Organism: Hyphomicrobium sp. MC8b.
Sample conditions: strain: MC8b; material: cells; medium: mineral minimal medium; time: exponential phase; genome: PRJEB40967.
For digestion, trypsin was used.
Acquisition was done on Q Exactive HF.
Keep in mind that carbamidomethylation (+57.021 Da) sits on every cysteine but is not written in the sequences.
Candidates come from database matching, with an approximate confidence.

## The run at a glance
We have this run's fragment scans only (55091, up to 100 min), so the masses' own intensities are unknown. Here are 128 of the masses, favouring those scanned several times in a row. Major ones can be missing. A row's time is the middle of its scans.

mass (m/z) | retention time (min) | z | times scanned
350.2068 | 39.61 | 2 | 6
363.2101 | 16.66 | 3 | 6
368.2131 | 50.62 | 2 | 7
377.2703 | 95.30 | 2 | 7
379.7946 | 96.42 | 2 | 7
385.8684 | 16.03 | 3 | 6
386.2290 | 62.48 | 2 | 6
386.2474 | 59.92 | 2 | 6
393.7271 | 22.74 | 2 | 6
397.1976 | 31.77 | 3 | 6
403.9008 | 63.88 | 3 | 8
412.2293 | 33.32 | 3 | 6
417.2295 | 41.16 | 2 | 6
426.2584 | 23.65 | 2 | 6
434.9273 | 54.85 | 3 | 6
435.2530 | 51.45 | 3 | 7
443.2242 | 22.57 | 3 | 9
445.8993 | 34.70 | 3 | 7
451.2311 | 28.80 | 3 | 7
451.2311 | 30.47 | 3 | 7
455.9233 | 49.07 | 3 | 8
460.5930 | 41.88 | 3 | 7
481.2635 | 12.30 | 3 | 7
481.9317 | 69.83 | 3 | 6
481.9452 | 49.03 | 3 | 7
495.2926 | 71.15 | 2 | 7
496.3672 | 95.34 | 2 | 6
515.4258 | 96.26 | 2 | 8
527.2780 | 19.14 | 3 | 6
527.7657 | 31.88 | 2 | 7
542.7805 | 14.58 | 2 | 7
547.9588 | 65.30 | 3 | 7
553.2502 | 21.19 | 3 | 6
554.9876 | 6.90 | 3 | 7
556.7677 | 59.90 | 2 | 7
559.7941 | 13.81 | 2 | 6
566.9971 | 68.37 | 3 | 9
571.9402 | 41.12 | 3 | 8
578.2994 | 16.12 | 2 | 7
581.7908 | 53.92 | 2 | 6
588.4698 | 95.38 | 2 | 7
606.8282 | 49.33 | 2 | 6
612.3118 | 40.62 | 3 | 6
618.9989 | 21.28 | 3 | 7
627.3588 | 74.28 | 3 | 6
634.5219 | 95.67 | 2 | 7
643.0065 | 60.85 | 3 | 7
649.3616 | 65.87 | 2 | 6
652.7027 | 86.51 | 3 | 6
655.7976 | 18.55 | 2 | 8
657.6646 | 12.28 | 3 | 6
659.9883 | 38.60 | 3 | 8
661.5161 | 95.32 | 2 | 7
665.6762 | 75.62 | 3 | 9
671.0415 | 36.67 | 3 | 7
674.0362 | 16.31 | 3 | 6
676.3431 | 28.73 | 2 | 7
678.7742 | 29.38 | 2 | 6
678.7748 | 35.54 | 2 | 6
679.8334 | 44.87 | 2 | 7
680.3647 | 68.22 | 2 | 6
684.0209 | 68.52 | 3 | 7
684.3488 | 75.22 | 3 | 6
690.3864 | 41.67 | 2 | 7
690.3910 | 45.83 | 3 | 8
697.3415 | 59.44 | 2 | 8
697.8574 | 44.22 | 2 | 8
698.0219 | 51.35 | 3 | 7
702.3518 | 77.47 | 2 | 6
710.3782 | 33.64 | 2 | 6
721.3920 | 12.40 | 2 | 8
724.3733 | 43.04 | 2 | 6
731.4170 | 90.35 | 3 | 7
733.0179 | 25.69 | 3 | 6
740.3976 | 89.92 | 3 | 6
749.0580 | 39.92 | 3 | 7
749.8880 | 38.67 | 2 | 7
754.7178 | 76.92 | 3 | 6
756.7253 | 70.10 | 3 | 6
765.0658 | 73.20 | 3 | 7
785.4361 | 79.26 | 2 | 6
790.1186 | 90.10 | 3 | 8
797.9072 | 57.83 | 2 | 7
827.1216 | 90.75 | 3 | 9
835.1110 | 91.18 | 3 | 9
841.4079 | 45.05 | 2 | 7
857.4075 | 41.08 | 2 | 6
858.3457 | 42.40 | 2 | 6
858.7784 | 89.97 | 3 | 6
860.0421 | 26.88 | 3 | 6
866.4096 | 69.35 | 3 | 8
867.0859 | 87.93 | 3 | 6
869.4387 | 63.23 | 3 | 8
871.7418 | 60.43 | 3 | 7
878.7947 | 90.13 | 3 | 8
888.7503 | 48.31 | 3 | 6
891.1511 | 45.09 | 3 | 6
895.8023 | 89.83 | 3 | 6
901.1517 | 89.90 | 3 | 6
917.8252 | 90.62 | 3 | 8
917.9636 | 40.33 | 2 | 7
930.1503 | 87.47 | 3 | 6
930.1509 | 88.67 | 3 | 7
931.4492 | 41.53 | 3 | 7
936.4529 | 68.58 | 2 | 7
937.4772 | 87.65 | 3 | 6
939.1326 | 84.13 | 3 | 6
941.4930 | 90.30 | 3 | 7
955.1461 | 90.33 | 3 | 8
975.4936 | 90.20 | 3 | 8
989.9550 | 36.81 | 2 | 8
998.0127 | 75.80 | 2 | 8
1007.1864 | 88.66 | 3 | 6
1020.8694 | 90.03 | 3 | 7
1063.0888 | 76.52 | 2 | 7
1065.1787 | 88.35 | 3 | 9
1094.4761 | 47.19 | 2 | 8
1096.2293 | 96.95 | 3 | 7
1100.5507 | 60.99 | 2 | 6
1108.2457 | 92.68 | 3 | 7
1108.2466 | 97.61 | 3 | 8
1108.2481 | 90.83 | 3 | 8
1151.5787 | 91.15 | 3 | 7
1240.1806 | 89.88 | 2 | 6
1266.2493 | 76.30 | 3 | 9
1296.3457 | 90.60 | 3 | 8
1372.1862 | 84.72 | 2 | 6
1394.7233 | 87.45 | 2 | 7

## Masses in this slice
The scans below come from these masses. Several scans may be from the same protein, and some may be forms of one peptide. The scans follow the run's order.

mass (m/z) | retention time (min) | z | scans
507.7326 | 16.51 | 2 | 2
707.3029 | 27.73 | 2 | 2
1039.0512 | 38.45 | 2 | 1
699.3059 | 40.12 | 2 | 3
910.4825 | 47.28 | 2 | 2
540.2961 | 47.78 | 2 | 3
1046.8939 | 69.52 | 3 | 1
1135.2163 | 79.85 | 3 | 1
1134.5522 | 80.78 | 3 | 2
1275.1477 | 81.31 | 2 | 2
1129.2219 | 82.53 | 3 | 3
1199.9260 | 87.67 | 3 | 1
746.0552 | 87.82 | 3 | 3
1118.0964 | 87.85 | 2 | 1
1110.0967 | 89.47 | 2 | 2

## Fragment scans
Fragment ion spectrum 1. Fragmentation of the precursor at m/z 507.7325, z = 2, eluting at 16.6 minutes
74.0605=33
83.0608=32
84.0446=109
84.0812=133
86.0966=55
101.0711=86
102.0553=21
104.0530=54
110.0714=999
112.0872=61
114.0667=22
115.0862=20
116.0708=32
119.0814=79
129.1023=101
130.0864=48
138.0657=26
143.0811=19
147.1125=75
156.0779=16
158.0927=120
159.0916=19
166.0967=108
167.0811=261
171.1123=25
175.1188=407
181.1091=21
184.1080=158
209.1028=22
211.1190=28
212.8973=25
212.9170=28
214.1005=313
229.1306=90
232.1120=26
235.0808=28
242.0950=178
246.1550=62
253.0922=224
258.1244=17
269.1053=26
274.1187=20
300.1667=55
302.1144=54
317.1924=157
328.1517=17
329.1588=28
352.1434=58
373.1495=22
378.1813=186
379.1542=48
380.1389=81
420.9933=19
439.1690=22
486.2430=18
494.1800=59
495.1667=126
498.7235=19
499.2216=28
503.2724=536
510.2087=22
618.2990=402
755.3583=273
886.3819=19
Fragment matches: {"immonium Q-NH3": 84.04, "a1": 101.07, "immonium M": 104.05, "immonium H": 110.07, "immonium R-NH3": 112.09, "internal AA-CO": 115.09, "internal AA": 143.08, "y1-NH3": 158.09, "immonium W": 159.09, "y1": 175.12, "y2-NH3": 229.13, "a2": 232.11, "b2-H2O": 242.10, "y2": 246.16, "internal HD": 253.09, "internal WA": 258.12, "internal MH": 269.11, "internal DW-CO": 274.12, "y3-NH3": 300.17, "internal DW": 302.11, "y3": 317.19, "internal WAA": 329.16, "internal DWA": 373.15, "y6^2": 378.18, "b3-H2O": 379.15, "b3-NH3": 380.14, "internal HDW": 439.17, "y4-NH3": 486.24, "b4-H2O": 494.18, "b4-NH3": 495.17, "p-H2O^2": 498.72, "p-NH3^2": 499.22, "y4": 503.27, "internal HDWA": 510.21, "y5": 618.30, "y6": 755.36}
Possible peptides:
* QMHDWAAR (99%)
From: a variant or close relative of Acyl-CoA dehydrogenase domain-containing protein (HYPDE_23628, N0B796, Hyphomicrobium denitrificans)

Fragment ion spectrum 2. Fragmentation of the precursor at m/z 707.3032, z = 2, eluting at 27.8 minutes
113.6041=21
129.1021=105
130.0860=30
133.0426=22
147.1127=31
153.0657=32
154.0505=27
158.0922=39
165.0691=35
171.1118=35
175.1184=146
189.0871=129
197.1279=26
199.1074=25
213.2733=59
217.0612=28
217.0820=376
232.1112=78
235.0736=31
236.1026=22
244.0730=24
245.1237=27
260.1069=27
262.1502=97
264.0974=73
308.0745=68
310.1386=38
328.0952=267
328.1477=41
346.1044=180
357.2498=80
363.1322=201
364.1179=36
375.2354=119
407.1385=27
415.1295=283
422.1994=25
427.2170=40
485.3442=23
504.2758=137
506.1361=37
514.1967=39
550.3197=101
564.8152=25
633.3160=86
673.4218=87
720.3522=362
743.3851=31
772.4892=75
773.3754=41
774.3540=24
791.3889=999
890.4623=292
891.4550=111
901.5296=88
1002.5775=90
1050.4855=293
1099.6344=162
Fragment matches: {"immonium C(cam)": 133.04, "y1-NH3": 158.09, "internal VA": 171.11, "y1": 175.12, "a2": 189.09, "b2": 217.08, "internal CV-CO": 232.11, "internal SM[+15.9949]": 235.07, "y2-NH3": 245.12, "internal CV": 260.11, "y2": 262.15, "internal M[+15.9949]C": 308.07, "b3-H2O": 346.10, "b3": 364.12, "y3": 375.24, "internal M[+15.9949]CV": 407.14, "y4": 504.28, "b4-H2O": 506.14, "y5": 633.32, "y6": 720.35, "y7-H2O": 773.38, "y7-NH3": 774.35, "y7": 791.39, "y8": 890.46, "y9": 1050.49}
Possible peptides:
* ESM[+15.9949]CVASEELSR (99%)
From: Acyl-CoA dehydrogenase domain-containing protein (HYPDE_23628, N0B796, Hyphomicrobium denitrificans)

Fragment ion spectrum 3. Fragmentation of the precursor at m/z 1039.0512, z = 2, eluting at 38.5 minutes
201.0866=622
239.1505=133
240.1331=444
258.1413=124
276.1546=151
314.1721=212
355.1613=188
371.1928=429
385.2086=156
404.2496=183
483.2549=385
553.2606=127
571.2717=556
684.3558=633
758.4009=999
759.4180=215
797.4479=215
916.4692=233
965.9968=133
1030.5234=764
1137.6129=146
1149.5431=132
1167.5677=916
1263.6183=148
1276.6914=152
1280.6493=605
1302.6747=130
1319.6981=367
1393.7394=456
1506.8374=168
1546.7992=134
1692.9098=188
Fragment matches: {"b2": 201.09, "y2-H2O": 258.14, "y2": 276.15, "b3": 314.17, "internal PEQ": 355.16, "internal EIAG": 371.19, "b4": 385.21, "y3": 404.25, "internal PEQK": 483.25, "b6-H2O": 553.26, "b6": 571.27, "b7": 684.36, "y6": 758.40, "b8": 797.45, "y8": 916.47, "b18^2": 966.00, "y9": 1030.52, "y10-H2O": 1149.54, "y10": 1167.57, "y11-NH3": 1263.62, "y11": 1280.65, "b13-NH3": 1302.67, "b13": 1319.70, "y12": 1393.74, "y13": 1506.84, "y15": 1692.91}
Possible peptides:
* AEIAGELILHNGTPEQKEK (99%)
From: Acyl-CoA dehydrogenase domain-containing protein (HYPDE_23628, N0B796, Hyphomicrobium denitrificans)

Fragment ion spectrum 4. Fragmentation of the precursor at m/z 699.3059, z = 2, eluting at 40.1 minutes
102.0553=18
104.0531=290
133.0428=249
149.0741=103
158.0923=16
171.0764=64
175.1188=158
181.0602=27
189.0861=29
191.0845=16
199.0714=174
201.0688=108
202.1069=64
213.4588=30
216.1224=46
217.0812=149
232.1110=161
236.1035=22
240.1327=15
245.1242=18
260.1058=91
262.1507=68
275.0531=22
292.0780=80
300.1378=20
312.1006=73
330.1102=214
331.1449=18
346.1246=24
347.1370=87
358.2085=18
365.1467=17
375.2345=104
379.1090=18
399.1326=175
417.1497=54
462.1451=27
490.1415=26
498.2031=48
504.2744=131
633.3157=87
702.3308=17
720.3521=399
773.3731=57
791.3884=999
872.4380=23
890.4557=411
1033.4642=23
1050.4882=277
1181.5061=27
Against scan 2, the neutral mass is about 15.99 Da lighter. Recurring here: scan 2's y2, y3, y4, y5, y6, y7, y8 and y9.
Fragment matches: {"a1": 102.06, "immonium M": 104.05, "immonium C(cam)": 133.04, "y1-NH3": 158.09, "y1": 175.12, "a2": 189.09, "b2-H2O": 199.07, "b2": 217.08, "internal CV-CO": 232.11, "y2-NH3": 245.12, "internal CV": 260.11, "y2": 262.15, "internal MC": 292.08, "b3-H2O": 330.11, "internal CVA": 331.14, "internal SEE": 346.12, "y3-NH3": 358.21, "y3": 375.23, "internal SMC": 379.11, "b4-H2O": 490.14, "y4": 504.27, "y5": 633.32, "y6": 720.35, "y7-H2O": 773.37, "y7": 791.39, "y8-H2O": 872.44, "y8": 890.46, "y9-NH3": 1033.46, "y9": 1050.49}
Possible peptides:
* ESMCVASEELSR (99%)
From: Acyl-CoA dehydrogenase domain-containing protein (HYPDE_23628, N0B796, Hyphomicrobium denitrificans)

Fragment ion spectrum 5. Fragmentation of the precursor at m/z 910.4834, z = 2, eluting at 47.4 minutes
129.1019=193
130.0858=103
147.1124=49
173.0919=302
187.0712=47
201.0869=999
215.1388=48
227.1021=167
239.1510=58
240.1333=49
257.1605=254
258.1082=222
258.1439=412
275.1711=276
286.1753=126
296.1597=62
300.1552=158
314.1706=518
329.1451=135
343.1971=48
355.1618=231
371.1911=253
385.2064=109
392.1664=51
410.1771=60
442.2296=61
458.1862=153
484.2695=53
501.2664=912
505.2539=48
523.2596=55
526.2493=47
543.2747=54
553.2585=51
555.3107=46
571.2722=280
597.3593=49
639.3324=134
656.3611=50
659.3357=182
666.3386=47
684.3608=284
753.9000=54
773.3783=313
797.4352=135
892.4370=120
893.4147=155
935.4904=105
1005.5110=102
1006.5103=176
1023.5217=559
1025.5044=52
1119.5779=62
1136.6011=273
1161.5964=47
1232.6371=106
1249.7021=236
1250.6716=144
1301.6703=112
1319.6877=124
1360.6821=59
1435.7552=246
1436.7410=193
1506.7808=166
Compared with scan 3, this peptide measures about 257.14 Da lighter. Shared peaks include that scan's b2, b3, b4, b6, b7, b8 and b13. Shifted by that mass: scan 3's y3 to 147.11 (y1 here), y6 to 501.27 (y4 here), y8 to 659.34 (y6 here), y9 to 773.38 (y7 here), y11 to 1023.52 (y9 here).
Fragment matches: {"y1-H2O": 129.10, "y1-NH3": 130.09, "y1": 147.11, "a2": 173.09, "internal GE": 187.07, "b2": 201.09, "internal PE": 227.10, "y2-H2O": 257.16, "internal EQ": 258.11, "y2-NH3": 258.14, "y2": 275.17, "a3": 286.18, "b3-H2O": 296.16, "internal GEL": 300.16, "b3": 314.17, "internal PEQ": 355.16, "internal EIAG": 371.19, "b4": 385.21, "internal HNGT": 410.18, "b5": 442.23, "y4": 501.27, "a6": 543.27, "b6-H2O": 553.26, "b6": 571.27, "a7": 656.36, "y6": 659.34, "b7-H2O": 666.34, "b7": 684.36, "y14^2": 753.90, "y7": 773.38, "b8": 797.44, "y8-NH3": 893.41, "y9-H2O": 1005.51, "y9": 1023.52, "y10-NH3": 1119.58, "y10": 1136.60, "b13": 1319.69, "y13": 1435.76, "y14": 1506.78}
Possible peptides:
* AEIAGELILHNGTPEQK (99%)
From: Acyl-CoA dehydrogenase domain-containing protein (HYPDE_23628, N0B796, Hyphomicrobium denitrificans)

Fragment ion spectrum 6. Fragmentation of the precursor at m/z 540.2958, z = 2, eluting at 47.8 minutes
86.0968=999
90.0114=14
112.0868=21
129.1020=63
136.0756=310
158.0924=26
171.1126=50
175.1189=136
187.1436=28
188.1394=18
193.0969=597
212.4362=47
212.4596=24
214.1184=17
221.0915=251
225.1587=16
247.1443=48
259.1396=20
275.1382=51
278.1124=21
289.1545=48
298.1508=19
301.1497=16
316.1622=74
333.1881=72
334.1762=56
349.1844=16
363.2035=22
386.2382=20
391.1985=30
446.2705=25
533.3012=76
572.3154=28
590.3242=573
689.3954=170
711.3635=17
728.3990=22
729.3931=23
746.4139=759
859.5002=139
Fragment matches: {"immonium L/I": 86.10, "immonium R-NH3": 112.09, "immonium Y": 136.08, "y1-NH3": 158.09, "internal IG": 171.11, "y1": 175.12, "a2": 193.10, "internal GVG": 214.12, "b2": 221.09, "y2-NH3": 259.14, "internal GVGS": 301.15, "b3-H2O": 316.16, "y3": 333.19, "b3": 334.18, "a4": 363.20, "b4": 391.20, "y4": 446.27, "y5": 533.30, "y6-H2O": 572.32, "y6": 590.32, "y7": 689.40, "y8-H2O": 728.40, "b8-H2O": 729.39, "y8": 746.41, "y9": 859.50}
Possible peptides:
* GYIGVGSLGTR (99%)
From: Acyl-CoA dehydrogenase domain-containing protein (HYPDE_23628, N0B796, Hyphomicrobium denitrificans)

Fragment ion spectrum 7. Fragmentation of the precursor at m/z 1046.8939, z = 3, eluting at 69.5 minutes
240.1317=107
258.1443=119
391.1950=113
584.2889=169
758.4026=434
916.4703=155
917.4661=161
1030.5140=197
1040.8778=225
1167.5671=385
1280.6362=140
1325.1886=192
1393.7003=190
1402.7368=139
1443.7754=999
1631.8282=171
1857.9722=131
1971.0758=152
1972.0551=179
Fragment matches: {"y2-H2O": 258.14, "b4": 391.20, "y10^2": 584.29, "y6": 758.40, "y8": 916.47, "y8 M+1": 917.47, "y9": 1030.51, "p-NH3^3": 1040.88, "y10": 1167.57, "y11": 1280.64, "y27^2": 1402.74, "b17": 1631.83, "b19": 1857.97, "b20": 1971.08}
Possible peptides:
* GYIGVGSLGTRAEIAGELILHNGTPEQKEK via the M+1 peak (90%)
From: Acyl-CoA dehydrogenase domain-containing protein (HYPDE_23628, N0B796, Hyphomicrobium denitrificans)

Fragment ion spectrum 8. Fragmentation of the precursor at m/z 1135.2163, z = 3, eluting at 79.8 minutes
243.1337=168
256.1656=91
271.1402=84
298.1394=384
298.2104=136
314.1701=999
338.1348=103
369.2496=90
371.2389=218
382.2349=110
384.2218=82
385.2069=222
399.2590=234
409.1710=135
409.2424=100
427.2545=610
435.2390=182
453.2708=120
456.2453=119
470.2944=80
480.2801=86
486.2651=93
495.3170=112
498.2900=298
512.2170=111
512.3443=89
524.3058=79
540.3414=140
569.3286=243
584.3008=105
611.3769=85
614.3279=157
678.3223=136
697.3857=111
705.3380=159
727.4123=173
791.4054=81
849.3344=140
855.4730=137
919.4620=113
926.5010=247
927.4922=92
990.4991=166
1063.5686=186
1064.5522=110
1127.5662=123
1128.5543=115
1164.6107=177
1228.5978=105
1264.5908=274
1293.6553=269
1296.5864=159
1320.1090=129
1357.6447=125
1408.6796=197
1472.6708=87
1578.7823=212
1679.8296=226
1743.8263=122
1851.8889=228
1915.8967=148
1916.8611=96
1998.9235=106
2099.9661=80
Fragment matches: {"y3-CH4SO": 371.24, "y3": 435.24, "y4-CH4SO": 486.27, "y5-CH4SO": 614.33, "y5": 678.32, "y6": 791.41, "y7": 919.46, "y8-CH4SO": 926.50, "y8": 990.50, "y9": 1127.57, "y10-CH4SO": 1164.61, "y10": 1228.60, "y11-CH4SO": 1293.66, "y11": 1357.64, "y12-CH4SO": 1408.68, "y12": 1472.67, "y14-CH4SO": 1578.78, "y15-CH4SO": 1679.83, "y15": 1743.83, "y17": 1915.90}
Possible peptides:
* LGELIAAQPEAM[+15.9949]TFGDTGLDETHAQIQDLM[+15.9949]R (90%)
From: Acyl-CoA dehydrogenase domain-containing protein (HYPDE_23628, N0B796, Hyphomicrobium denitrificans)

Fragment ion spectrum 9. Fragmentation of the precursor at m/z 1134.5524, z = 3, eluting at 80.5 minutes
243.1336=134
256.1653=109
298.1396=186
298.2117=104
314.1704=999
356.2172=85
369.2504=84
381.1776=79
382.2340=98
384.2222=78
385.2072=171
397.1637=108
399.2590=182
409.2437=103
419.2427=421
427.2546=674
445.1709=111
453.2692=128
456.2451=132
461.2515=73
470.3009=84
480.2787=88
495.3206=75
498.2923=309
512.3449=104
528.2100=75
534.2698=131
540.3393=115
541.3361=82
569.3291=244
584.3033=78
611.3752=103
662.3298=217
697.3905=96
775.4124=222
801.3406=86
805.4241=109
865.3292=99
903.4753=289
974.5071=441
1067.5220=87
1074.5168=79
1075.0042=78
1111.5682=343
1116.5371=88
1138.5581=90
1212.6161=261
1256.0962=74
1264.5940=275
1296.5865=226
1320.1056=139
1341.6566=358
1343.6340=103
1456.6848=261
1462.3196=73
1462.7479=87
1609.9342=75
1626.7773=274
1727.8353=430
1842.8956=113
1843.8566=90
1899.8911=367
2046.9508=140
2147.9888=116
Fragment matches: {"internal LIA": 298.21, "internal ELI": 356.22, "y3": 419.24, "internal ELIA": 427.25, "y4": 534.27, "y5": 662.33, "y6": 775.41, "y7": 903.48, "y8": 974.51, "y9": 1111.57, "y10": 1212.62, "y11": 1341.66, "y12": 1456.68, "y14": 1626.78, "y15": 1727.84, "y17": 1899.89, "y18": 2046.95, "y19": 2147.99}
Possible peptides:
* LGELIAVQPDAM[+15.9949]TFGDTGLDETHAQIQDLMR (98%)
From: a variant or close relative of Acyl-CoA dehydrogenase domain-containing protein (HYPDE_23628, N0B796, Hyphomicrobium denitrificans)

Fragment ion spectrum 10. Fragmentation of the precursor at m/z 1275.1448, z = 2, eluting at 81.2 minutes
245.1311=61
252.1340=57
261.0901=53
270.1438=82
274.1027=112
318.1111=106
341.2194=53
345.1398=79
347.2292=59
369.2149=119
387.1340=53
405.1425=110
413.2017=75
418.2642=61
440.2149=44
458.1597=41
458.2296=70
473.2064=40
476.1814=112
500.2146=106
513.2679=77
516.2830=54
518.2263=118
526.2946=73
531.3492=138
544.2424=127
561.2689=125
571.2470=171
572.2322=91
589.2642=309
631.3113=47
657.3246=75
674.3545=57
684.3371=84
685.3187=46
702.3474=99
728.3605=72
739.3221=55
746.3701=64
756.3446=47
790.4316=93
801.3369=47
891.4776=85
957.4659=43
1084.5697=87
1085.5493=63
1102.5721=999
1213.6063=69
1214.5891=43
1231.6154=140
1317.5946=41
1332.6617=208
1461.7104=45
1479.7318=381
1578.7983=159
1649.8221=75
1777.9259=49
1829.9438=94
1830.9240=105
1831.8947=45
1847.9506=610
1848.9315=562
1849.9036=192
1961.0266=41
Fragment matches: {"internal ML": 245.13, "internal PTA-H2O": 252.13, "internal EM": 261.09, "internal PTA": 270.14, "internal SGE": 274.10, "internal GEM": 318.11, "internal ASGE": 345.14, "y3": 347.23, "internal PTAV": 369.21, "internal SGEM": 405.14, "y4": 418.26, "b5-H2O": 440.21, "internal PTAVF": 516.28, "y5": 531.35, "a6": 561.27, "internal PNTGSD": 572.23, "b6": 589.26, "a7": 674.35, "b7-H2O": 684.34, "b7": 702.35, "y8": 790.43, "y9": 891.48, "y11-H2O": 1084.57, "y11-NH3": 1085.55, "y11": 1102.57, "y12-H2O": 1213.61, "y12-NH3": 1214.59, "y12": 1231.62, "y13": 1332.66, "y14-H2O": 1461.71, "y14": 1479.73, "y15": 1578.80, "y16": 1649.82, "y18-NH3": 1830.92, "y18": 1847.95, "y19": 1961.03}
Possible peptides:
* IASGEMLPTAVFTEPNTGSDLASLK (99%)
From: Acyl-CoA dehydrogenase domain-containing protein (HYPDE_23628, N0B796, Hyphomicrobium denitrificans)

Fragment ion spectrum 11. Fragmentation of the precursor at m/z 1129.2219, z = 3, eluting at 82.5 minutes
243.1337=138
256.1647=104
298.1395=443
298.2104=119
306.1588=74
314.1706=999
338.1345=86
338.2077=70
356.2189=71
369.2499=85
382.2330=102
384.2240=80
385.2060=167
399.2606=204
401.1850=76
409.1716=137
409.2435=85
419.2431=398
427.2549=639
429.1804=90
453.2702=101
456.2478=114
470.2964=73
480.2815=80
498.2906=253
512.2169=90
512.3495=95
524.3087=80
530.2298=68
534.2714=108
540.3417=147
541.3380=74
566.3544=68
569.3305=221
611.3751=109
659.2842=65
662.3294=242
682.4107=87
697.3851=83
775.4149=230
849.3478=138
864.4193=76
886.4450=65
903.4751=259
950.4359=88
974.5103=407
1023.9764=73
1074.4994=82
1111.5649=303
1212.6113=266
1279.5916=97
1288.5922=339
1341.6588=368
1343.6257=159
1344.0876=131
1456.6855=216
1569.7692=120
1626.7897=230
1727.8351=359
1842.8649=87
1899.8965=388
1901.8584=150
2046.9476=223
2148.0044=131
Relative to scan 9, the neutral mass is about 15.99 Da lighter. Shared peaks include that scan's y10, y11, y12, y14, y15, y17, y18 and y19.
Fragment matches: {"internal EL": 243.13, "internal LIA": 298.21, "y2": 306.16, "internal ELI-H2O": 338.21, "internal ELI": 356.22, "y3": 419.24, "internal ELIA": 427.25, "y4": 534.27, "y5": 662.33, "y6": 775.41, "y15^2": 864.42, "y7-NH3": 886.45, "y7": 903.48, "y17^2": 950.44, "y8": 974.51, "y18^2": 1023.98, "y19^2": 1074.50, "y9": 1111.56, "y10": 1212.61, "y11": 1341.66, "y12": 1456.69, "y13": 1569.77, "y14": 1626.79, "y15": 1727.84, "y16": 1842.86, "y17": 1899.90, "y18": 2046.95, "y19": 2148.00}
Possible peptides:
* LGELIAVQPDAMTFGDTGLDETHAQIQDLMR (98%)
From: a variant or close relative of Acyl-CoA dehydrogenase domain-containing protein (HYPDE_23628, N0B796, Hyphomicrobium denitrificans)

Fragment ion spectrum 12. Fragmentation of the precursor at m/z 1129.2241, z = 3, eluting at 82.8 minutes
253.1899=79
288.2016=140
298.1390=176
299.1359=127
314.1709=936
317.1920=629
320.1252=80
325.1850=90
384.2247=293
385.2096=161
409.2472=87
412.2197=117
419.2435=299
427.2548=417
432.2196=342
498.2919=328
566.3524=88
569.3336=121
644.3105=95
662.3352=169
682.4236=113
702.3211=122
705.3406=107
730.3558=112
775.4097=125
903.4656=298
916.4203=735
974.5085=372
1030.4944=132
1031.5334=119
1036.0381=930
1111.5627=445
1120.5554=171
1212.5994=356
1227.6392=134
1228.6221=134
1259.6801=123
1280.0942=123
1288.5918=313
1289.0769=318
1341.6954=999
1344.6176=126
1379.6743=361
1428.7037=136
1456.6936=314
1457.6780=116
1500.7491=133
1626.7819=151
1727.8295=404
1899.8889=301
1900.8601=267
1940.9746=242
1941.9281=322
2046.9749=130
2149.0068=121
Fragment matches: {"internal PEA": 298.14, "b3": 314.17, "internal FGD": 320.13, "internal IAAQ": 384.22, "b4-H2O": 409.25, "y3": 419.24, "b4": 427.25, "y5-H2O": 644.31, "y5": 662.34, "b7": 682.42, "y6": 775.41, "y7": 903.47, "y8": 974.51, "y9": 1111.56, "y10": 1212.60, "y23-NH3^2": 1280.09, "y23^2": 1288.59, "y12": 1456.69, "y14": 1626.78, "y15": 1727.83, "y17": 1899.89, "y18": 2046.97}
Possible peptides:
* LGE[+14.0157]LIAAQPEAMTFGDTGLDETHAQIQDLMR (85%)
From: Acyl-CoA dehydrogenase domain-containing protein (HYPDE_23628, N0B796, Hyphomicrobium denitrificans)

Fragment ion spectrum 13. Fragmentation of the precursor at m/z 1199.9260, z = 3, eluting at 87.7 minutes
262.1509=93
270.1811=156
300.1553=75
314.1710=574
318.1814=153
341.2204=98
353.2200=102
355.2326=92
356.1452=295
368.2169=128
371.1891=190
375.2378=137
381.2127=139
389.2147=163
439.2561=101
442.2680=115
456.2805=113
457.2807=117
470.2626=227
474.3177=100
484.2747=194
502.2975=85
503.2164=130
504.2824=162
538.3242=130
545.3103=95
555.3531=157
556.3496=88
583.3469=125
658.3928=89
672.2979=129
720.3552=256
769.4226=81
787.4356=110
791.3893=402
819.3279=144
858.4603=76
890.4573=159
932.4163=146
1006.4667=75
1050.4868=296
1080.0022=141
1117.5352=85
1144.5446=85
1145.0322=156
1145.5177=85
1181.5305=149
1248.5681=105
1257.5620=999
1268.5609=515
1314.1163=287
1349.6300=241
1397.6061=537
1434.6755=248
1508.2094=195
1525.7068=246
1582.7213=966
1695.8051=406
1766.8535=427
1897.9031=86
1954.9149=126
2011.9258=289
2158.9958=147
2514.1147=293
Against scan 4, the neutral mass is about 2200.16 Da heavier. Shared peaks include scan 4's y2, y3, y4, y6, y7, y8 and y9.
Fragment matches: {"y2": 262.15, "internal LGV": 270.18, "internal ELG": 300.16, "b3": 314.17, "internal FGL": 318.18, "internal GLAL": 355.23, "internal PEE": 356.15, "y3": 375.24, "a5": 456.28, "b5": 484.27, "internal PEEF": 503.22, "y4": 504.28, "a6": 555.35, "b6": 583.35, "y6": 720.36, "b8-H2O": 769.42, "b8": 787.44, "y7": 791.39, "y8": 890.46, "y19^2": 1006.47, "y9": 1050.49, "y20^2": 1080.00, "y10": 1181.53, "y23-H2O^2": 1248.57, "y23^2": 1257.56, "y11": 1268.56, "y24^2": 1314.12, "y25^2": 1349.63, "y12": 1397.61, "y27^2": 1434.68, "y28^2": 1508.21, "y13": 1525.71, "y14": 1582.72, "y15": 1695.81, "y16": 1766.85, "y17": 1897.90, "y18": 1954.91, "y19": 2011.93, "y20": 2159.00, "y23": 2514.11}
Possible peptides:
* LAELGVFGLALPEEFGGMALGKESMCVASEELSR (99%)
From: Acyl-CoA dehydrogenase domain-containing protein (HYPDE_23628, N0B796, Hyphomicrobium denitrificans)

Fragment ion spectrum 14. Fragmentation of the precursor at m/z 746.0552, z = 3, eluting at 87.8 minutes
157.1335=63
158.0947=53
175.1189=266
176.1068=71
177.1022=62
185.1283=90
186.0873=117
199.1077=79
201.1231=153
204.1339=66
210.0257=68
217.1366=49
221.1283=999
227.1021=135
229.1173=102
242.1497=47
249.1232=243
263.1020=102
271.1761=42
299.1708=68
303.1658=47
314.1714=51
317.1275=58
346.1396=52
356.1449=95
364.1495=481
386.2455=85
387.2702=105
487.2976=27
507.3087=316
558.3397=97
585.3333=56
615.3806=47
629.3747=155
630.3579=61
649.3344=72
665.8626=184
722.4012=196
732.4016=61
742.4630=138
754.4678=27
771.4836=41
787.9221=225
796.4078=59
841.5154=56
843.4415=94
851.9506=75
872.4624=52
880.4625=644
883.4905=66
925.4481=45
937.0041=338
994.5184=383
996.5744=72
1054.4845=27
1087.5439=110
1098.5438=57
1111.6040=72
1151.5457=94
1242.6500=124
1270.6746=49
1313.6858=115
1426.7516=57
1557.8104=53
Fragment matches: {"a2": 157.13, "b2": 185.13, "y2": 204.13, "b3": 314.17, "y7-CH4SO": 585.33, "y7": 649.33, "y8-CH4SO": 732.40, "y8": 796.41, "y9": 925.45, "y10": 1054.48, "y11-CH4SO": 1087.54, "y11": 1151.55}
Possible peptides:
* LAELGVFGLALPEEFGGM[+15.9949]ALGK via the M+1 peak (80%)
From: Acyl-CoA dehydrogenase domain-containing protein (HYPDE_23628, N0B796, Hyphomicrobium denitrificans), if the peptide is right

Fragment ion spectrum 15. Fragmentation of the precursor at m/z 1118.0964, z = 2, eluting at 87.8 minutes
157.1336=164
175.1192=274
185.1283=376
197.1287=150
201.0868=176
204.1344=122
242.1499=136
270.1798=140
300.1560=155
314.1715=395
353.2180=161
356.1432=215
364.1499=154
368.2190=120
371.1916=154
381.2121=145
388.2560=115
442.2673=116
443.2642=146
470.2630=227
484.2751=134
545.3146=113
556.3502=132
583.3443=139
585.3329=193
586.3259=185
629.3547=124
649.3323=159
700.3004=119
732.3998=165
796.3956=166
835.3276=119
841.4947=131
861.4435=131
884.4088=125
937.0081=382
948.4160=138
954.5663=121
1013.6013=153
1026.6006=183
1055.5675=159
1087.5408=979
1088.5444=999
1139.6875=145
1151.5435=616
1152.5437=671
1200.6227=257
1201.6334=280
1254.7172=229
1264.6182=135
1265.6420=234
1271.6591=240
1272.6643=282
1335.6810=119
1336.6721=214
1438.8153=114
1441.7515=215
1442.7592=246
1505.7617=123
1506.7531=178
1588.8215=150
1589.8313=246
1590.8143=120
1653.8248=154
Relative to scan 13, the neutral mass is about 1362.58 Da lighter. Recurring here: scan 13's b3, b5 and b6. Shifted by that mass: scan 13's y19 to 649.33 (y7 here), y23 to 1151.54 (y11 here).
Fragment matches: {"a2": 157.13, "b2": 185.13, "y2": 204.13, "b3": 314.17, "y4": 388.26, "b5": 484.28, "b6": 583.34, "y7-CH4SO": 585.33, "y7": 649.33, "y8-CH4SO": 732.40, "y8": 796.40, "y9-CH4SO": 861.44, "y11-CH4SO": 1087.54, "y11-CH4SO M+1": 1088.54, "y11": 1151.54, "y11 M+1": 1152.54, "y12-CH4SO": 1200.62, "y12-CH4SO M+1": 1201.63, "y12": 1264.62, "y13-CH4SO": 1271.66, "y13-CH4SO M+1": 1272.66, "y15": 1505.76, "y15 M+1": 1506.75}
Possible peptides:
* LAELGVFGLALPEEFGGM[+15.9949]ALGK (90%)
From: Acyl-CoA dehydrogenase domain-containing protein (HYPDE_23628, N0B796, Hyphomicrobium denitrificans)

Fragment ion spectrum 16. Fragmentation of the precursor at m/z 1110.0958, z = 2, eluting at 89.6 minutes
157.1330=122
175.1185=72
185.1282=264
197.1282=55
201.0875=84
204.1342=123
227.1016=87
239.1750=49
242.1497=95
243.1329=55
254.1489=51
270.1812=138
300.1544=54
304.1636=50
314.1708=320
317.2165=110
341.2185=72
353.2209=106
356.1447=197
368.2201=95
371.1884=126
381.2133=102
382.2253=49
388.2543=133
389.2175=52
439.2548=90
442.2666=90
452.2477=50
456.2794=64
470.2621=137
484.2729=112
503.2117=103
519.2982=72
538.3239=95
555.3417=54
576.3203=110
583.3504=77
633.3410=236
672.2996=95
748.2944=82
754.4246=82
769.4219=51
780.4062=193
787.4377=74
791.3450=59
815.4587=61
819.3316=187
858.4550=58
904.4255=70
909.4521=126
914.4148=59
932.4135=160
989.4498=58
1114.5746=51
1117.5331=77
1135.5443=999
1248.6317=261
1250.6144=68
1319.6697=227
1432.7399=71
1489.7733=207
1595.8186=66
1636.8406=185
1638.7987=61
Compared with scan 15, this peptide measures about 16.00 Da lighter. The peaks in common include scan 15's b2, b3, b5, b6, y2 and y4. Shifted by that mass: that scan's y7 to 633.34, y8 to 780.41, y11 to 1135.54, y12 to 1248.63, y15 to 1489.77.
Fragment matches: {"a2": 157.13, "b2": 185.13, "internal AE": 201.09, "y2": 204.13, "internal PE": 227.10, "internal GLA": 242.15, "internal EL": 243.13, "internal LGV": 270.18, "internal ELG": 300.15, "internal GVF": 304.16, "b3": 314.17, "y3": 317.22, "internal PEE": 356.14, "y4": 388.25, "internal FGLA": 389.22, "a5": 456.28, "b5": 484.27, "internal PEEF": 503.21, "y5": 519.30, "y6": 576.32, "b6": 583.35, "y7": 633.34, "b8-H2O": 769.42, "y8": 780.41, "b8": 787.44, "y9": 909.45, "y11-H2O": 1117.53, "y11": 1135.54, "y12": 1248.63, "y13": 1319.67, "y14": 1432.74, "y15": 1489.77, "y16": 1636.84}
Possible peptides:
* LAELGVFGLALPEEFGGMALGK (99%)
From: Acyl-CoA dehydrogenase domain-containing protein (HYPDE_23628, N0B796, Hyphomicrobium denitrificans)

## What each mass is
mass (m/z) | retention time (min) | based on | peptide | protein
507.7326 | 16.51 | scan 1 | QMHDWAAR | a variant or close relative of Acyl-CoA dehydrogenase domain-containing protein (N0B796)
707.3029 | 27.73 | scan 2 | ESM[+15.9949]CVASEELSR | Acyl-CoA dehydrogenase domain-containing protein (N0B796)
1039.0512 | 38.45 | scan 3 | AEIAGELILHNGTPEQKEK | Acyl-CoA dehydrogenase domain-containing protein (N0B796)
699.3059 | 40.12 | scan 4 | ESMCVASEELSR | Acyl-CoA dehydrogenase domain-containing protein (N0B796)
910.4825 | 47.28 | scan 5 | AEIAGELILHNGTPEQK | Acyl-CoA dehydrogenase domain-containing protein (N0B796)
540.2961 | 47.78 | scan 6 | GYIGVGSLGTR | Acyl-CoA dehydrogenase domain-containing protein (N0B796)
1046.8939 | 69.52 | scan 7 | GYIGVGSLGTRAEIAGELILHNGTPEQKEK via the M+1 peak | Acyl-CoA dehydrogenase domain-containing protein (N0B796)
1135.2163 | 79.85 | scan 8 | LGELIAAQPEAM[+15.9949]TFGDTGLDETHAQIQDLM[+15.9949]R | Acyl-CoA dehydrogenase domain-containing protein (N0B796)
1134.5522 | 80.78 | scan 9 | LGELIAVQPDAM[+15.9949]TFGDTGLDETHAQIQDLMR | a variant or close relative of Acyl-CoA dehydrogenase domain-containing protein (N0B796)
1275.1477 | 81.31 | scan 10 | IASGEMLPTAVFTEPNTGSDLASLK | Acyl-CoA dehydrogenase domain-containing protein (N0B796)
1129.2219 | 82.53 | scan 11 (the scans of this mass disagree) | LGELIAVQPDAMTFGDTGLDETHAQIQDLMR | a variant or close relative of Acyl-CoA dehydrogenase domain-containing protein (N0B796)
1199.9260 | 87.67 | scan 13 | LAELGVFGLALPEEFGGMALGKESMCVASEELSR | Acyl-CoA dehydrogenase domain-containing protein (N0B796)
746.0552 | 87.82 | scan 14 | LAELGVFGLALPEEFGGM[+15.9949]ALGK via the M+1 peak (uncertain) | Acyl-CoA dehydrogenase domain-containing protein (N0B796), if the peptide is right
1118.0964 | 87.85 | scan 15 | LAELGVFGLALPEEFGGM[+15.9949]ALGK | Acyl-CoA dehydrogenase domain-containing protein (N0B796)
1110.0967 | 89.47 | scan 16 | LAELGVFGLALPEEFGGMALGK | Acyl-CoA dehydrogenase domain-containing protein (N0B796)

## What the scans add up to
- Scans 1, 2, 3, 4, 5, 6, 7, 8, 9, 10, 11, 12, 13, 15 and 16: 11 peptides of Acyl-CoA dehydrogenase domain-containing protein (HYPDE_23628, N0B796, Hyphomicrobium denitrificans) or of its close relatives. Scan 14 may belong here too.